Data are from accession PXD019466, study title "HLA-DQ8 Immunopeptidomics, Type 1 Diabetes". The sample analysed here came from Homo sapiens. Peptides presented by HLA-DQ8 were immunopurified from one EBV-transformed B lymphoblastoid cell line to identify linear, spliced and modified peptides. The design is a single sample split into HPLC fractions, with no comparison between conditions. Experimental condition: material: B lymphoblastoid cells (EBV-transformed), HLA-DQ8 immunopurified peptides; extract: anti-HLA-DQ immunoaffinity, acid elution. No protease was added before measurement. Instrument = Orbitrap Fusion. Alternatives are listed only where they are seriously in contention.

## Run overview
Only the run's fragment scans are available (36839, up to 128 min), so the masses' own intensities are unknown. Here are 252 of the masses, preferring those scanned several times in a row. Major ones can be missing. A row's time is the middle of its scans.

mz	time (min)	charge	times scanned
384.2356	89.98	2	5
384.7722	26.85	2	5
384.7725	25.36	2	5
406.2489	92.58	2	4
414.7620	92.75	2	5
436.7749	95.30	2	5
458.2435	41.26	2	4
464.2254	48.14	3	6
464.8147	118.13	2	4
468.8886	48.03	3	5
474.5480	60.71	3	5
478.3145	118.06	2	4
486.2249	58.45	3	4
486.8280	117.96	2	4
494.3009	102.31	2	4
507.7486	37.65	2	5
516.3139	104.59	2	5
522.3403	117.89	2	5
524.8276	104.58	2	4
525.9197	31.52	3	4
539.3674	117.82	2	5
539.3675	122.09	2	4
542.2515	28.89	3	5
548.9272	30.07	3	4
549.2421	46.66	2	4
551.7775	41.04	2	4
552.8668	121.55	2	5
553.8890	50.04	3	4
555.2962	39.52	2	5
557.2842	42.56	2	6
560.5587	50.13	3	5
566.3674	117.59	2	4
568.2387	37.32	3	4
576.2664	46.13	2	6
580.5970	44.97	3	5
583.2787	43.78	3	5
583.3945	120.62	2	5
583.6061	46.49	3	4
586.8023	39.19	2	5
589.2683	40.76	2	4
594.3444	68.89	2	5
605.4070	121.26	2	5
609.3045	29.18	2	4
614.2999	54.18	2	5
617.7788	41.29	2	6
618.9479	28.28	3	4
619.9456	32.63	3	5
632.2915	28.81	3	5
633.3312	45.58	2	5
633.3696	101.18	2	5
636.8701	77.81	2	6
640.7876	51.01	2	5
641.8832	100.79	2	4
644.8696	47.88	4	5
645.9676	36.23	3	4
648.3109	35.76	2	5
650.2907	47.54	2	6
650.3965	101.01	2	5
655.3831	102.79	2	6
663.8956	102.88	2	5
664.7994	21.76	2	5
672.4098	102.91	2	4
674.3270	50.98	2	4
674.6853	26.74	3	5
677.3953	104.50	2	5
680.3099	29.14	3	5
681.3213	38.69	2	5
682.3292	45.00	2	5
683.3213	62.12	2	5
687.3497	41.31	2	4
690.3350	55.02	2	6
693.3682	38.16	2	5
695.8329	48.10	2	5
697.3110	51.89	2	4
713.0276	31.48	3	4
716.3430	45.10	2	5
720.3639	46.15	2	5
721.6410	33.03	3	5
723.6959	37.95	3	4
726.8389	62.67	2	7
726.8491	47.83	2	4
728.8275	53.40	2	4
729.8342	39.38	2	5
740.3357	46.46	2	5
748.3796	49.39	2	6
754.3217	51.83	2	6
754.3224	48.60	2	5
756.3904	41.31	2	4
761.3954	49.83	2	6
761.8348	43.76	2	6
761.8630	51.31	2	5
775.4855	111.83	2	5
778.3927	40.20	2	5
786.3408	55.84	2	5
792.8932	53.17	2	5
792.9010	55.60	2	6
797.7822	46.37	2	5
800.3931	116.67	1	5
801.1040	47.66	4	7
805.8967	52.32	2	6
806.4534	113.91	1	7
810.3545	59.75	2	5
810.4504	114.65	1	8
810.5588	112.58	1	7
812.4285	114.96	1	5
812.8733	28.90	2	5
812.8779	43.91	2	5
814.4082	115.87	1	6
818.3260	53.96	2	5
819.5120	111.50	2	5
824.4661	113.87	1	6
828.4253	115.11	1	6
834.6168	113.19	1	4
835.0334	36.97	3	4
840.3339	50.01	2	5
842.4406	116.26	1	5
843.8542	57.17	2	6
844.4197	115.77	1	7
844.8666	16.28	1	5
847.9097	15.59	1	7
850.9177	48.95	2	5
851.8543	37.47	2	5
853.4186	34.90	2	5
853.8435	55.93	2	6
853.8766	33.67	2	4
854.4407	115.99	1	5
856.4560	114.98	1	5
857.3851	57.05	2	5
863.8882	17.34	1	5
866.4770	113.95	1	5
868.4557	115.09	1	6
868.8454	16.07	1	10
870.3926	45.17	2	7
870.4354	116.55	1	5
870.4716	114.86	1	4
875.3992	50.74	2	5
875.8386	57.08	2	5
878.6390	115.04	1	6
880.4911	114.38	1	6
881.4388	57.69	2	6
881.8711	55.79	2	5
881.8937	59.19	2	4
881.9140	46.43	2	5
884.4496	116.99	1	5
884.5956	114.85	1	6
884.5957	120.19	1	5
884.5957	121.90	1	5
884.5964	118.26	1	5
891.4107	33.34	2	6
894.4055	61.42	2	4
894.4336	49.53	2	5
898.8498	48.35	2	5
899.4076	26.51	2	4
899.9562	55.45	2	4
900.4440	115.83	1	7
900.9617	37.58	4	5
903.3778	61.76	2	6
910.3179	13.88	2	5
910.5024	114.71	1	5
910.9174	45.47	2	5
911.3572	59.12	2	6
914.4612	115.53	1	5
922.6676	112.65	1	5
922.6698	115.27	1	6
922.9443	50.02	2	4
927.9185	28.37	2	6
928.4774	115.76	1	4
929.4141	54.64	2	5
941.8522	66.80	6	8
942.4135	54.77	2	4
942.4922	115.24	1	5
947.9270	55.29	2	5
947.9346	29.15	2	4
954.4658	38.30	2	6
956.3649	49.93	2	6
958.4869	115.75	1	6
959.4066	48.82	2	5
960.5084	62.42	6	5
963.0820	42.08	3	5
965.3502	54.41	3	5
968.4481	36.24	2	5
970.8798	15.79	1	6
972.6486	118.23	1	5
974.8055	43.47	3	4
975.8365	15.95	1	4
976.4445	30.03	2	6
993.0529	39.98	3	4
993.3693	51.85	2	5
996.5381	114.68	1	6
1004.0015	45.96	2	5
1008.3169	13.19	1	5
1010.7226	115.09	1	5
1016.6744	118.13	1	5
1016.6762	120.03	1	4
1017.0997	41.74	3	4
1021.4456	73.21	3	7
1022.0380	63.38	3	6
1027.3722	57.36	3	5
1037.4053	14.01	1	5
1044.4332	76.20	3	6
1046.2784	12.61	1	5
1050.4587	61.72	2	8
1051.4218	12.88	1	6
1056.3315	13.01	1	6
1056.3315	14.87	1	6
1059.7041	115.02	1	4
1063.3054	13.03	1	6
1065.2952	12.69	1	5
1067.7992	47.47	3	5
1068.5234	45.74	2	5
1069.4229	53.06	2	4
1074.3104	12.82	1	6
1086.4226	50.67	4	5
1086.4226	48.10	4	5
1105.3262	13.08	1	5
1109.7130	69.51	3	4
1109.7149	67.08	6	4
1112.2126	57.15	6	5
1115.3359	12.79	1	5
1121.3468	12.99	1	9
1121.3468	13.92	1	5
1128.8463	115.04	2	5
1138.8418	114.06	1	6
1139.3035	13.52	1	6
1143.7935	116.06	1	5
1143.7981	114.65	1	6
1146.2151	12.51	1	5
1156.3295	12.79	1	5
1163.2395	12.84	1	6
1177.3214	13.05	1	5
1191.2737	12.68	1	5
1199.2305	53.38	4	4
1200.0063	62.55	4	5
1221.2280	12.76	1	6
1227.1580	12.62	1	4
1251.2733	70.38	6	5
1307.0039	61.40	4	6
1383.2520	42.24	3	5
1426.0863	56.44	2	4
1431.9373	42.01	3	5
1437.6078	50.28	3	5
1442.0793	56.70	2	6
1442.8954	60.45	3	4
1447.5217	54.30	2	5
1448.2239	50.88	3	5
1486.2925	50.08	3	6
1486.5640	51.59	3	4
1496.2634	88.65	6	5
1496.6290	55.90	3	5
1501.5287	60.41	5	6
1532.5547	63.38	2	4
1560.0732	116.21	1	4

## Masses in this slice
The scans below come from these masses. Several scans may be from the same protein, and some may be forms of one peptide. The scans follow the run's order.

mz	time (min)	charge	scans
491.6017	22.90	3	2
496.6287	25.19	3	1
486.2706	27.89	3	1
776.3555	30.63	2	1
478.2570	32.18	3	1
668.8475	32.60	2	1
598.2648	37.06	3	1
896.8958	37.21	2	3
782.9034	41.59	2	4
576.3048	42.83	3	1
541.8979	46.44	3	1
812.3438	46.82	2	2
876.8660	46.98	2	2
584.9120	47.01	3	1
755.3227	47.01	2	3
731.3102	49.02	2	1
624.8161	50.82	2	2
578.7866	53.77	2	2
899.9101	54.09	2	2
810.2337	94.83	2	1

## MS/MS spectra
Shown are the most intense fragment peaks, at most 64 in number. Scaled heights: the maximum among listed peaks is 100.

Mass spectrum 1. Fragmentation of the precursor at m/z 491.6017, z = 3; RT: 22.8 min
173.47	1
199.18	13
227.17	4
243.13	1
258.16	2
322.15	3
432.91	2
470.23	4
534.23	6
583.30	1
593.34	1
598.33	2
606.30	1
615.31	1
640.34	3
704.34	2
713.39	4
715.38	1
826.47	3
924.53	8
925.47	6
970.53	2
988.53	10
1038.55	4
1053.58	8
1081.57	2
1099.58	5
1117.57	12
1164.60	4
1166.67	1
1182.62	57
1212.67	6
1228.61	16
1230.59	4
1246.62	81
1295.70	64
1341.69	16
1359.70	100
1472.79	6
Putative peptide: ILEEKRAVPDRM(ox) - 99%
Protein: HLA class II histocompatibility antigen, DP beta 1 chain (HLA-DPB1, P04440)
Fragment ions:
199.18,a2
227.17,b2
243.13,internal LE
258.16,y2-CH4SO
322.15,y2
470.23,y4-CH4SO
534.23,y4
640.34,y6-CH4SO
704.34,y6
924.53,y8-CH4SO
970.53,y8-H2O
988.53,y8
1053.58,y9-CH4SO
1099.58,y9-H2O
1117.57,y9
1182.62,y10-CH4SO
1228.61,y10-H2O
1246.62,y10
1295.70,y11-CH4SO
1341.69,y11-H2O
1359.70,y11
1472.79,p

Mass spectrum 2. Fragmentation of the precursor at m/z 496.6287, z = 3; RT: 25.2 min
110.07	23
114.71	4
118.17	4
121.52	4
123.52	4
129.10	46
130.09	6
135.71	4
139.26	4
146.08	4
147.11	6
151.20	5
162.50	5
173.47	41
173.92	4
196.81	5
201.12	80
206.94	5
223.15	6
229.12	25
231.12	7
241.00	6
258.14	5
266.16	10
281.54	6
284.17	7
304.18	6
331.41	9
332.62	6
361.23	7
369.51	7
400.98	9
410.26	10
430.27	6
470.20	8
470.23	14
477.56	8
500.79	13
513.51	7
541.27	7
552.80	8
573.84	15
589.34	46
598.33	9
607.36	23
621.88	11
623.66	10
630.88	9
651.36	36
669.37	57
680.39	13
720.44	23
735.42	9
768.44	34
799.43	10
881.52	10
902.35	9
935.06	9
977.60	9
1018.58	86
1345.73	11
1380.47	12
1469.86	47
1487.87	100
Putative peptide: DIIKHIVAKGEHK - 99%
Protein: Serine/threonine-protein kinase OSR1 (OXSR1, O95747)
Fragment ions:
110.07,imm(H)
129.10,y1-H2O
130.09,y1-NH3
147.11,y1
201.12,a2
229.12,b2
266.16,y2-H2O
284.17,y2
304.18,b5 2+
410.26,b7 2+
470.23,y4
500.79,y9-H2O 2+
573.84,y10 2+
589.34,b5-H2O
598.33,y5
607.36,b5
621.88,y11-NH3 2+
651.36,y6-H2O
669.37,y6
720.44,b6
768.44,y7
881.52,y8
1018.58,y9
1487.87,p

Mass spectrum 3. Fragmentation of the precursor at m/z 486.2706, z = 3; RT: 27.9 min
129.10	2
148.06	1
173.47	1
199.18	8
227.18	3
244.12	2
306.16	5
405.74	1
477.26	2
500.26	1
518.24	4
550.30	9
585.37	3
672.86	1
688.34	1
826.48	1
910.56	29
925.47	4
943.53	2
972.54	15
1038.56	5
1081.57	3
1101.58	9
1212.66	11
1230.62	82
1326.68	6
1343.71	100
Relative to scan 1, this peptide measures about 15.99 Da lighter. Recurring here: scan 1's b2. Shifted by that mass: scan 1's y2 to 306.16, y4 to 518.24, y6 to 688.34, y8 to 972.54, y9 to 1101.58.
Putative peptide: ILEEKRAVPDRM - 99%
Protein: HLA class II histocompatibility antigen, DP beta 1 chain (HLA-DPB1, P04440)
Fragment ions:
199.18,a2
227.18,b2
306.16,y2
518.24,y4
688.34,y6
972.54,y8
1101.58,y9
1230.62,y10
1326.68,y11-NH3
1343.71,y11

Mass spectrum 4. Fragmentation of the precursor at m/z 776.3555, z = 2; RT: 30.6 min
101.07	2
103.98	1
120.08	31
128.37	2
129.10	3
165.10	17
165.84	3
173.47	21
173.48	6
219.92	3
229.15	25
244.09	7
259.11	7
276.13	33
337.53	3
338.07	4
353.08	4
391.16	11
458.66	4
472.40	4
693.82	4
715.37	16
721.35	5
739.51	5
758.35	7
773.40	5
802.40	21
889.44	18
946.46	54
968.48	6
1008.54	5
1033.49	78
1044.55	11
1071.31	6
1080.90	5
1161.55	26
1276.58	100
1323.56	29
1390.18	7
Putative peptide: FQDQSGSSSNREPL - 99%
Protein: Nuclear receptor coactivator 4 (NCOA4, Q13772)
Fragment ions:
101.07,imm(Q)
120.08,imm(F)
229.15,y2
244.09,internal QD
259.11,b2-NH3
276.13,b2
391.16,b3
693.82,y13-H2O 2+
715.37,y6
802.40,y7
889.44,y8
946.46,y9
1033.49,y10
1161.55,y11
1276.58,y12
1323.56,b12

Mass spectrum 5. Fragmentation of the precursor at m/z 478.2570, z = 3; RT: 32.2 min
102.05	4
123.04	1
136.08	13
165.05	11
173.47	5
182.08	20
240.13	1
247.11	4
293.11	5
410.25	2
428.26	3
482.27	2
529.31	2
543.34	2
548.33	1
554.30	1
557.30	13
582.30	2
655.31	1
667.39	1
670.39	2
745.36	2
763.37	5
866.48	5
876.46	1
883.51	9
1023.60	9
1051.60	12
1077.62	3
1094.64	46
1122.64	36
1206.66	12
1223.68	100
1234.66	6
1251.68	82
Putative peptide: RAVTELGRPAAEY - 99%
Protein: HLA class II histocompatibility antigen, DP beta 1 chain (HLA-DPB1, P04440)
Fragment ions:
102.05,imm(E)
136.08,imm(Y)
182.08,y1
240.13,internal PAA
293.11,y2-H2O
410.25,b4-H2O
428.26,b4
482.27,b9-NH3 2+
529.31,a5
557.30,b5
670.39,b6
745.36,y7-H2O
763.37,y7
866.48,b8-NH3
876.46,y8
883.51,b8
1023.60,a10
1051.60,b10
1094.64,a11
1122.64,b11
1223.68,a12
1234.66,b12-NH3
1251.68,b12

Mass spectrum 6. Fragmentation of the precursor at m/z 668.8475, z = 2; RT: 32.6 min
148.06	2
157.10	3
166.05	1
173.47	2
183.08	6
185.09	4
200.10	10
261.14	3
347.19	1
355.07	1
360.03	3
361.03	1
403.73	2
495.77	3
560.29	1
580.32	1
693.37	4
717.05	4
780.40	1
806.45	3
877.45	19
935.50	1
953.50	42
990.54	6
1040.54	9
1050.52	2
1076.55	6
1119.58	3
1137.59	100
Putative peptide: AQPSPARAPAELE - 90%
Protein: Phorbol-12-myristate-13-acetate-induced protein 1 (PMAIP1, Q13794)
Fragment ions:
148.06,y1
157.10,internal PS-CO
183.08,b2-NH3
185.09,internal PS
200.10,b2
261.14,y2
560.29,y11-H2O 2+
580.32,internal PSPARA
935.50,y9-H2O
953.50,y9
1040.54,y10
1076.55,b11
1119.58,y11-H2O
1137.59,y11

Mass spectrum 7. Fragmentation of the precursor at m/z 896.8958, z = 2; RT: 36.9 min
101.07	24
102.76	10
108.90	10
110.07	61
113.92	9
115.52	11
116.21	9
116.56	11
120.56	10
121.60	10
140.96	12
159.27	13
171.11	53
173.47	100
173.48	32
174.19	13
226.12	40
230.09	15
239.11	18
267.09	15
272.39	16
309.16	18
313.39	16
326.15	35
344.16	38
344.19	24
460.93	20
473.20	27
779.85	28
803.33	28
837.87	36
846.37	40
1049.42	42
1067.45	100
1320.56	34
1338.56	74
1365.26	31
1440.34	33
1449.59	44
Putative peptide: TPQQGDVYTCQVEHTS - 90%
Protein: HLA class II histocompatibility antigen, DP beta 1 chain (HLA-DPB1, P04440)
Fragment ions:
101.07,imm(Q)
110.07,imm(H)
171.11,a2
226.12,internal PQ
239.11,internal HT
309.16,b3-H2O
326.15,y3-H2O
344.16,y3
473.20,y4
803.33,y7
846.37,y15 2+
1049.42,y9-H2O
1067.45,y9
1338.56,y12
1449.59,y13-NH3

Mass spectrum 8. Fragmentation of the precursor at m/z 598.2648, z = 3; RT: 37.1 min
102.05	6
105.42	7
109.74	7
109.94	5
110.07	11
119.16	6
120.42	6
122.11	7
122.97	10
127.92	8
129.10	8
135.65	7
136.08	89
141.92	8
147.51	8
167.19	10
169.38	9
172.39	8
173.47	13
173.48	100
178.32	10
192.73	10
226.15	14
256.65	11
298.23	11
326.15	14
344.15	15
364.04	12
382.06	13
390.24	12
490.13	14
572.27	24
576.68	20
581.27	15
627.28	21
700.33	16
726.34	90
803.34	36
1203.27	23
Putative peptide: TPQQGDVYTCQVEHTS - 90%
Protein: HLA class II histocompatibility antigen, DP beta 1 chain (HLA-DPB1, P04440)
Fragment ions:
102.05,imm(E)
110.07,imm(H)
136.08,imm(Y)
326.15,y3-H2O
344.15,y3
572.27,y5
627.28,b6
700.33,y6
726.34,b7
803.34,y7

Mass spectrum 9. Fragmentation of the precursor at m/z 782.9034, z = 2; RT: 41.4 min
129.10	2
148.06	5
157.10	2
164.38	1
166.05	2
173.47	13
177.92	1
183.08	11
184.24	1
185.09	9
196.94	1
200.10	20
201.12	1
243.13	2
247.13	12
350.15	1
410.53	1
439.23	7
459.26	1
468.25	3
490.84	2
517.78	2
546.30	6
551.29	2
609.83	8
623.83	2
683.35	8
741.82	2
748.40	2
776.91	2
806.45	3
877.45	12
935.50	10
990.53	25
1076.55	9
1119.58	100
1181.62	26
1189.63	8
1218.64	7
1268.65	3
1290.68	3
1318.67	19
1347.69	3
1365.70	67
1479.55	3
Against scan 6, the neutral mass is about 228.11 Da heavier. The peaks in common include that scan's b2, b11 and y1. Shifted by that mass: scan 6's y9 to 1181.62 (y11 here), y10 to 1268.65 (y12 here), y11 to 1365.70 (y13 here).
Putative peptide: AQPSPARAPAELEVE - 99%
Protein: Phorbol-12-myristate-13-acetate-induced protein 1 (PMAIP1, Q13794)
Fragment ions:
148.06,y1
157.10,internal PS-CO
183.08,b2-NH3
185.09,internal PS
200.10,b2
243.13,internal EL
247.13,y2
683.35,y13 2+
1076.55,b11
1181.62,y11
1189.63,b12
1268.65,y12
1290.68,a13
1318.67,b13
1347.69,y13-H2O
1365.70,y13

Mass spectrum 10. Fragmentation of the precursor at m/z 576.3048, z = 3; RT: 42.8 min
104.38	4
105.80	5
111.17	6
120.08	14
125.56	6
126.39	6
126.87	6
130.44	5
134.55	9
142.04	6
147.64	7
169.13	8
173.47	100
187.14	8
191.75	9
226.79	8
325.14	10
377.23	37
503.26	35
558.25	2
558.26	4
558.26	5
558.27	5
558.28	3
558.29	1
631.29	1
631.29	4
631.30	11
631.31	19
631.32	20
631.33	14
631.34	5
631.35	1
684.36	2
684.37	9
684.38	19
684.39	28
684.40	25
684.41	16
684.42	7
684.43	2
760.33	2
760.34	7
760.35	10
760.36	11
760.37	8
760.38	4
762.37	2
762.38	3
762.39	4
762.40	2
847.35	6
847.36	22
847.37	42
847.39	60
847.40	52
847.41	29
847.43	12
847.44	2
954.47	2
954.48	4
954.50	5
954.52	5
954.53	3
Putative peptide: VDIKDLPVSEQQERA - 90%
Protein: 26S proteasome non-ATPase regulatory subunit 13 (PSMD13, Q9UNM6)
Fragment ions:
503.26,y4
631.31,y5
684.39,b6
760.36,y6
847.39,y7

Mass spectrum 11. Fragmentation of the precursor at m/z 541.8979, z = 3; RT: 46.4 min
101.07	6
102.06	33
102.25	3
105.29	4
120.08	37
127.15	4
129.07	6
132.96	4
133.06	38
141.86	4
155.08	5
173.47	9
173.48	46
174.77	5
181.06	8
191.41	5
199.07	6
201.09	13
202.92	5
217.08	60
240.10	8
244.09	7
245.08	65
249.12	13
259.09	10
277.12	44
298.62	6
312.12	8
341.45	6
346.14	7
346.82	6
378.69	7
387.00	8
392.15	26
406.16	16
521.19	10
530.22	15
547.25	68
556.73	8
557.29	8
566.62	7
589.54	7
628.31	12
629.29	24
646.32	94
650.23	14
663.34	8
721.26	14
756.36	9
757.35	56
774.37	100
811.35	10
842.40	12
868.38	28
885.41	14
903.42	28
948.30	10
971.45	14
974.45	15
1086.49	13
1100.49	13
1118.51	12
Putative peptide: DEFEEAEQVREEN - 99%
Protein: Golgi integral membrane protein 4 (GOLIM4, O00461)
Fragment ions:
101.07,imm(Q)
102.06,imm(E)
120.08,imm(F)
133.06,y1
201.09,internal EA
217.08,a2
244.09,y2-H2O
245.08,b2
249.12,internal EF-CO
259.09,internal EE
277.12,internal EF
378.69,y6-H2O 2+
392.15,b3
406.16,internal EFE
521.19,b4
530.22,y4-NH3
547.25,y4
628.31,y5-H2O
629.29,y5-NH3
646.32,y5
650.23,b5
721.26,b6
756.36,y6-H2O
757.35,y6-NH3
774.37,y6
885.41,y7-H2O
903.42,y7
974.45,y8
1086.49,y9-NH3

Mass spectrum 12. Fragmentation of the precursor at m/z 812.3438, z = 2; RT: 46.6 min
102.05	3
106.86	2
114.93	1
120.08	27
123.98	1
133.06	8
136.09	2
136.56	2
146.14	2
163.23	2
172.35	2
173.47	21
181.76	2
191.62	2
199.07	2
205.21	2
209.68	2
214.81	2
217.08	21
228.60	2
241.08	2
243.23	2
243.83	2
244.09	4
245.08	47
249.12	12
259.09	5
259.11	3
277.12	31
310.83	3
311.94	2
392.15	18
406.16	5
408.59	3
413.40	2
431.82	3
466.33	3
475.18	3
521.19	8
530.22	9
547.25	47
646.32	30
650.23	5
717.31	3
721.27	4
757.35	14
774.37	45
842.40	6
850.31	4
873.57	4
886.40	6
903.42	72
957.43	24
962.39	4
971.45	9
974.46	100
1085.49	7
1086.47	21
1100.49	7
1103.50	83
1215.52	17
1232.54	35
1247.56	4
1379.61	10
The same neutral mass as scan 11, in a different charge state and at about the same time. The peaks in common include scan 11's b5, b6, y1, y4, y5, y6, y7 and y8.
Putative peptide: DEFEEAEQVREEN - 99%
Protein: Golgi integral membrane protein 4 (GOLIM4, O00461)
Fragment ions:
102.05,imm(E)
120.08,imm(F)
133.06,y1
217.08,a2
241.08,internal EE-H2O
244.09,y2-H2O
245.08,b2
249.12,internal EF-CO
259.09,internal EE
259.11,internal EF-H2O
277.12,internal EF
392.15,b3
406.16,internal EFE
521.19,b4
530.22,y4-NH3
547.25,y4
646.32,y5
650.23,b5
721.27,b6
757.35,y6-NH3
774.37,y6
850.31,b7
886.40,y7-NH3
903.42,y7
957.43,y8-NH3
974.46,y8
1085.49,y9-H2O
1086.47,y9-NH3
1103.50,y9
1215.52,b10-H2O
1232.54,y10
1379.61,y11

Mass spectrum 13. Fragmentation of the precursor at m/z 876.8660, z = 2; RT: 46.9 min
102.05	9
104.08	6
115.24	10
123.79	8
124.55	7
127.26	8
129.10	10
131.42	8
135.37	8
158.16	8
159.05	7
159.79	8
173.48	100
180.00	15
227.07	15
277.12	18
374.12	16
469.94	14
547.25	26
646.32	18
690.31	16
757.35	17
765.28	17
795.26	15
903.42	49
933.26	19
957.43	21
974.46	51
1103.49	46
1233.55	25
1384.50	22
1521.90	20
Against scan 12, this peptide measures about 129.04 Da heavier. Recurring here: that scan's y4, y5, y7, y8 and y9. Shifted by that mass: scan 12's b2 to 374.12 (b3 here).
Putative peptide: EDEFEEAEQVREEN - 90%
Protein: Golgi integral membrane protein 4 (GOLIM4, O00461)
Fragment ions:
102.05,a1
227.07,b2-H2O
277.12,internal EF
374.12,b3
547.25,y4
646.32,y5
690.31,y11 2+
757.35,y6-NH3
903.42,y7
957.43,y8-NH3
974.46,y8
1103.49,y9

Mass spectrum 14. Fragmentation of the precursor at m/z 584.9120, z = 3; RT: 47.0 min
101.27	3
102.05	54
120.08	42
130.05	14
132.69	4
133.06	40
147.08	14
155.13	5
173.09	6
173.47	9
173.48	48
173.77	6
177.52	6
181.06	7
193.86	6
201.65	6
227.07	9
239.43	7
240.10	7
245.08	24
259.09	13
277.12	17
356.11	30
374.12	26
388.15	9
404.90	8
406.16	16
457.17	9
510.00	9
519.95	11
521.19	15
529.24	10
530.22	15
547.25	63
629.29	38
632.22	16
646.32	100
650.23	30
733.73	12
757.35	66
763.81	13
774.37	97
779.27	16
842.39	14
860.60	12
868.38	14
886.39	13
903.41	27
Same neutral mass as scan 13, in a different charge state and at about the same time. Shared peaks include that scan's b3, y4, y5 and y7.
Putative peptide: EDEFEEAEQVREEN - 99%
Protein: Golgi integral membrane protein 4 (GOLIM4, O00461)
Fragment ions:
102.05,a1
120.08,imm(F)
133.06,y1
227.07,b2-H2O
245.08,b2
259.09,internal EE
277.12,internal EF
356.11,b3-H2O
374.12,b3
388.15,internal EFE-H2O
406.16,internal EFE
521.19,b4
529.24,y4-H2O
530.22,y4-NH3
547.25,y4
629.29,y5-NH3
632.22,b5-H2O
646.32,y5
650.23,b5
757.35,y6-NH3
774.37,y6
779.27,b6
886.39,y7-NH3
903.41,y7

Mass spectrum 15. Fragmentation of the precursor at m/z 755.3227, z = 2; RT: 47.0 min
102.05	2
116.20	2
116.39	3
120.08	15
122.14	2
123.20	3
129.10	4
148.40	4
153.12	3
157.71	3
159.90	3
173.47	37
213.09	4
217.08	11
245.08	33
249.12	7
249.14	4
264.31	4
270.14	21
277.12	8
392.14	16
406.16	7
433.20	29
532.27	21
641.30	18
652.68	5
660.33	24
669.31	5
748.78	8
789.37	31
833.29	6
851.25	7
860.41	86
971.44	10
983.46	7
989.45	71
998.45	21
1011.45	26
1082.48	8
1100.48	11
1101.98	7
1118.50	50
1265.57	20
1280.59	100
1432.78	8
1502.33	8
Relative to scan 11, the neutral mass is about 114.04 Da lighter. Shared peaks include scan 11's b2 and b3. Shifted by that mass: scan 11's y4 to 433.20 (y3 here), y5 to 532.27 (y4 here), y6 to 660.33 (y5 here), y7 to 789.37 (y6 here), y8 to 860.41 (y7 here).
Putative peptide: DEFEEAEQVREE - 99%
Protein: Golgi integral membrane protein 4 (GOLIM4, O00461)
Fragment ions:
102.05,imm(E)
120.08,imm(F)
217.08,a2
245.08,b2
249.12,internal EF-CO
277.12,internal EF
392.14,b3
406.16,internal EFE
433.20,y3
532.27,y4
660.33,y5
789.37,y6
860.41,y7
971.44,y8-H2O
989.45,y8
1100.48,y9-H2O
1118.50,y9
1265.57,y10

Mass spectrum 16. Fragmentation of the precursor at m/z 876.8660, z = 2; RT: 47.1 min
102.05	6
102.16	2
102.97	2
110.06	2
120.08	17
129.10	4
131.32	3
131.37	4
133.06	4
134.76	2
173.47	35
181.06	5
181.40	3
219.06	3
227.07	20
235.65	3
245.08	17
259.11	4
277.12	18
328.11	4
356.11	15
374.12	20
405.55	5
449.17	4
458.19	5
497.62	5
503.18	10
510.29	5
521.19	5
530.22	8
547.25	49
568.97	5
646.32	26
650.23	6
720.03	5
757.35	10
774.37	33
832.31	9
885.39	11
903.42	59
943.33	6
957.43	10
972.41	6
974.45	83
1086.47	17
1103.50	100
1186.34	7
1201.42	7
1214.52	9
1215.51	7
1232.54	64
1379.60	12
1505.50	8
Same precursor as scan 13 and at about the same time. Recurring here: that scan's b3, y4, y5, y7, y8 and y9.
Putative peptide: EDEFEEAEQVREEN - 99%
Protein: Golgi integral membrane protein 4 (GOLIM4, O00461)
Fragment ions:
102.05,a1
120.08,imm(F)
133.06,y1
227.07,b2-H2O
245.08,b2
259.11,internal EF-H2O
277.12,internal EF
356.11,b3-H2O
374.12,b3
458.19,internal EAEQ
503.18,b4-H2O
521.19,b4
530.22,y4-NH3
547.25,y4
646.32,y5
650.23,b5
757.35,y6-NH3
774.37,y6
832.31,b7-H2O
903.42,y7
957.43,y8-NH3
974.45,y8
1086.47,y9-NH3
1103.50,y9
1214.52,y10-H2O
1215.51,y10-NH3
1232.54,y10
1379.60,y11

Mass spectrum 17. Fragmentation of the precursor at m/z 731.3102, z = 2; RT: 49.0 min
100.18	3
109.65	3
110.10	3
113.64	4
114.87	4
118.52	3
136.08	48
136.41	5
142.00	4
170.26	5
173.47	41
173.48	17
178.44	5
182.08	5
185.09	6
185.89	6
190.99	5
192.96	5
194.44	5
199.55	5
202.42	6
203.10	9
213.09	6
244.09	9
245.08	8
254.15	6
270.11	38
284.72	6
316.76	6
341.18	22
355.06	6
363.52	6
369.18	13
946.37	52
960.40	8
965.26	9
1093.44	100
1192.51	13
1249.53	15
Putative peptide: DPGVFPRADEDED - 90%
Protein: Palmitoyltransferase ZDHHC8 (ZDHHC8, Q9ULC8)
Fragment ions:
185.09,a2
213.09,b2
245.08,y2-H2O
254.15,internal PGV
270.11,b3
341.18,a4
369.18,b4
946.37,y8
1093.44,y9
1192.51,y10
1249.53,y11

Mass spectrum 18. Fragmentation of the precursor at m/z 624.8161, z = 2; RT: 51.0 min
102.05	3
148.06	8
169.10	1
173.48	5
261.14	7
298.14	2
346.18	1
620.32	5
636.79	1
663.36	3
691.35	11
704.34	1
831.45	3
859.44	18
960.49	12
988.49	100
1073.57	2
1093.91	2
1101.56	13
Compared with scan 6, this peptide measures about 88.06 Da lighter. The peaks in common include that scan's y1 and y2. Shifted by that mass: that scan's b11 to 988.49 (b10 here).
Putative peptide: (pyro)-QPSPARAPAELE - 90%
Protein: Phorbol-12-myristate-13-acetate-induced protein 1 (PMAIP1, Q13794)
Fragment ions:
102.05,imm(E)
148.06,y1
169.10,internal PA
261.14,y2
298.14,internal PAE
346.18,b7 2+
620.32,b6
663.36,a7
691.35,b7
831.45,a9
859.44,b9
960.49,a10
988.49,b10
1073.57,a11
1101.56,b11

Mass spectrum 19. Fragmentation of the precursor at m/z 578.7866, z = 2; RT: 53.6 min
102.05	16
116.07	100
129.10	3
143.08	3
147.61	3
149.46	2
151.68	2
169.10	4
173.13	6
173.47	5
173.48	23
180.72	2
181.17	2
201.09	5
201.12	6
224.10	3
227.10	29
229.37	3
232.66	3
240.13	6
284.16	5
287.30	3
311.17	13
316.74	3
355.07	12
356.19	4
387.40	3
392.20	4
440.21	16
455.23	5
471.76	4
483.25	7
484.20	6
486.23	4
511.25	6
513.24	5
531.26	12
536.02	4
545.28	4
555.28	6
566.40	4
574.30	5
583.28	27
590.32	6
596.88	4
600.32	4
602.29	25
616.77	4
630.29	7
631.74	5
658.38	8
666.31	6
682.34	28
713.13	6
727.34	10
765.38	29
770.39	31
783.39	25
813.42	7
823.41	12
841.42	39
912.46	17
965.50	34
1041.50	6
Putative peptide: GPSAAFAPAAAEP - 98%
Protein: Proto-oncogene tyrosine-protein kinase Src (SRC, P12931)
Fragment ions:
102.05,imm(E)
116.07,y1
143.08,internal AA
169.10,internal AP
201.09,internal AE
224.10,b3-H2O
227.10,y2-H2O
240.13,internal APA
311.17,internal APAA
440.21,y5-H2O
513.24,b6-H2O
531.26,b6
545.28,internal PSAAFA
555.28,y6
574.30,a7
602.29,b7
770.39,b9
813.42,a10
823.41,b10-H2O
841.42,b10
912.46,b11
1041.50,b12

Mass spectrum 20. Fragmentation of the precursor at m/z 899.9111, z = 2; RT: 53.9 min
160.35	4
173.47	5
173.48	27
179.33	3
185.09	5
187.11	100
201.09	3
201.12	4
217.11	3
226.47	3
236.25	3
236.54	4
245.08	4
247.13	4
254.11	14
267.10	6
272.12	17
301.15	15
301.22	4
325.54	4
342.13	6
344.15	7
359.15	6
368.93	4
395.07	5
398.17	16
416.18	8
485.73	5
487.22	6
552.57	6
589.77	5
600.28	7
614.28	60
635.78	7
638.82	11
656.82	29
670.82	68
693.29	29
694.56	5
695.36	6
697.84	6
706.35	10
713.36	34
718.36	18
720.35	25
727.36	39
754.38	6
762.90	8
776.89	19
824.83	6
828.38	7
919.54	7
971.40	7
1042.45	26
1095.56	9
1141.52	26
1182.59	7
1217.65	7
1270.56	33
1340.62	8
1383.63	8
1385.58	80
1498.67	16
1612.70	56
Putative peptide: DPESEADRAAVEDINPA - 98%
Protein: Golgi integral membrane protein 4 (GOLIM4, O00461)
Fragment ions:
185.09,a2
187.11,y2
201.09,internal EA
245.08,internal ED
301.15,y3
342.13,b3
344.15,internal VED
635.78,b12 2+
693.29,b13 2+
971.40,b9
1042.45,b10
1141.52,b11
1270.56,b12
1385.58,b13
1498.67,b14
1612.70,b15

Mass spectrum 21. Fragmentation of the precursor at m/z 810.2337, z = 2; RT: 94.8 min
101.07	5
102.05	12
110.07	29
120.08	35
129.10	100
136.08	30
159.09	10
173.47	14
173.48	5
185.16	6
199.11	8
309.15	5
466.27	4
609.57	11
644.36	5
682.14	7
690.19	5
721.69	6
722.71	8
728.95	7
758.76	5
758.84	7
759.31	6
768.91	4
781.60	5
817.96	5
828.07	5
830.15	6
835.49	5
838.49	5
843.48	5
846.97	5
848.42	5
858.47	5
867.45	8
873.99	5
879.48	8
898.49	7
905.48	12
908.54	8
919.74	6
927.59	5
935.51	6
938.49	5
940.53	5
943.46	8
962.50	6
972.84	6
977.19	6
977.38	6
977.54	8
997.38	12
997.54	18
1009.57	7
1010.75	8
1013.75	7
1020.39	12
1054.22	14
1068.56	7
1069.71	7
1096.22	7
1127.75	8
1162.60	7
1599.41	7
Putative peptide: none found

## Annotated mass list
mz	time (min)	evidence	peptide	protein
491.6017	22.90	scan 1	ILEEKRAVPDRM(ox)	HLA-DPB1
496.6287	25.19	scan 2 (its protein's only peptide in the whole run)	DIIKHIVAKGEHK	OXSR1 (rests on one peptide)
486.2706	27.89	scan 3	ILEEKRAVPDRM	HLA-DPB1
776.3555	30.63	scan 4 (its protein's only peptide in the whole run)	FQDQSGSSSNREPL	NCOA4 (rests on one peptide)
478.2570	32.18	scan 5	RAVTELGRPAAEY	HLA-DPB1
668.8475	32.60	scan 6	AQPSPARAPAELE	PMAIP1
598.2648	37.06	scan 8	TPQQGDVYTCQVEHTS	HLA-DPB1
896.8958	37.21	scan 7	TPQQGDVYTCQVEHTS	HLA-DPB1
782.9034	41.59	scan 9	AQPSPARAPAELEVE	PMAIP1
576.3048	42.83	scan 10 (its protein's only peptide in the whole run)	VDIKDLPVSEQQERA	PSMD13 (rests on one peptide)
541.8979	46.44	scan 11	DEFEEAEQVREEN	GOLIM4
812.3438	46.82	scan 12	DEFEEAEQVREEN	GOLIM4
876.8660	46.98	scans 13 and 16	EDEFEEAEQVREEN	GOLIM4
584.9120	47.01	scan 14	EDEFEEAEQVREEN	GOLIM4
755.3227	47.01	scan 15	DEFEEAEQVREE	GOLIM4
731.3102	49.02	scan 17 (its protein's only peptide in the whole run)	DPGVFPRADEDED	ZDHHC8 (rests on one peptide)
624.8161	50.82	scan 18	(pyro)-QPSPARAPAELE	PMAIP1
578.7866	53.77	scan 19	GPSAAFAPAAAEP	SRC
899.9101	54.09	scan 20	DPESEADRAAVEDINPA	GOLIM4
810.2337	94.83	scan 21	no label	-

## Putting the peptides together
- Scans 1, 3, 5, 7 and 8: 3 peptides of HLA class II histocompatibility antigen, DP beta 1 chain (HLA-DPB1, P04440). These scans cover residues 75-87, 94-105 and 191-206 of its 258 residues.
- Scans 6, 9 and 18: 3 peptides of Phorbol-12-myristate-13-acetate-induced protein 1 (PMAIP1, Q13794). These scans cover residues 10-24 of its 54 residues.
- Scans 11, 12, 13, 14, 15, 16 and 20: 4 peptides of Golgi integral membrane protein 4 (GOLIM4, O00461). These scans cover residues 535-551 and 559-572 of its 696 residues.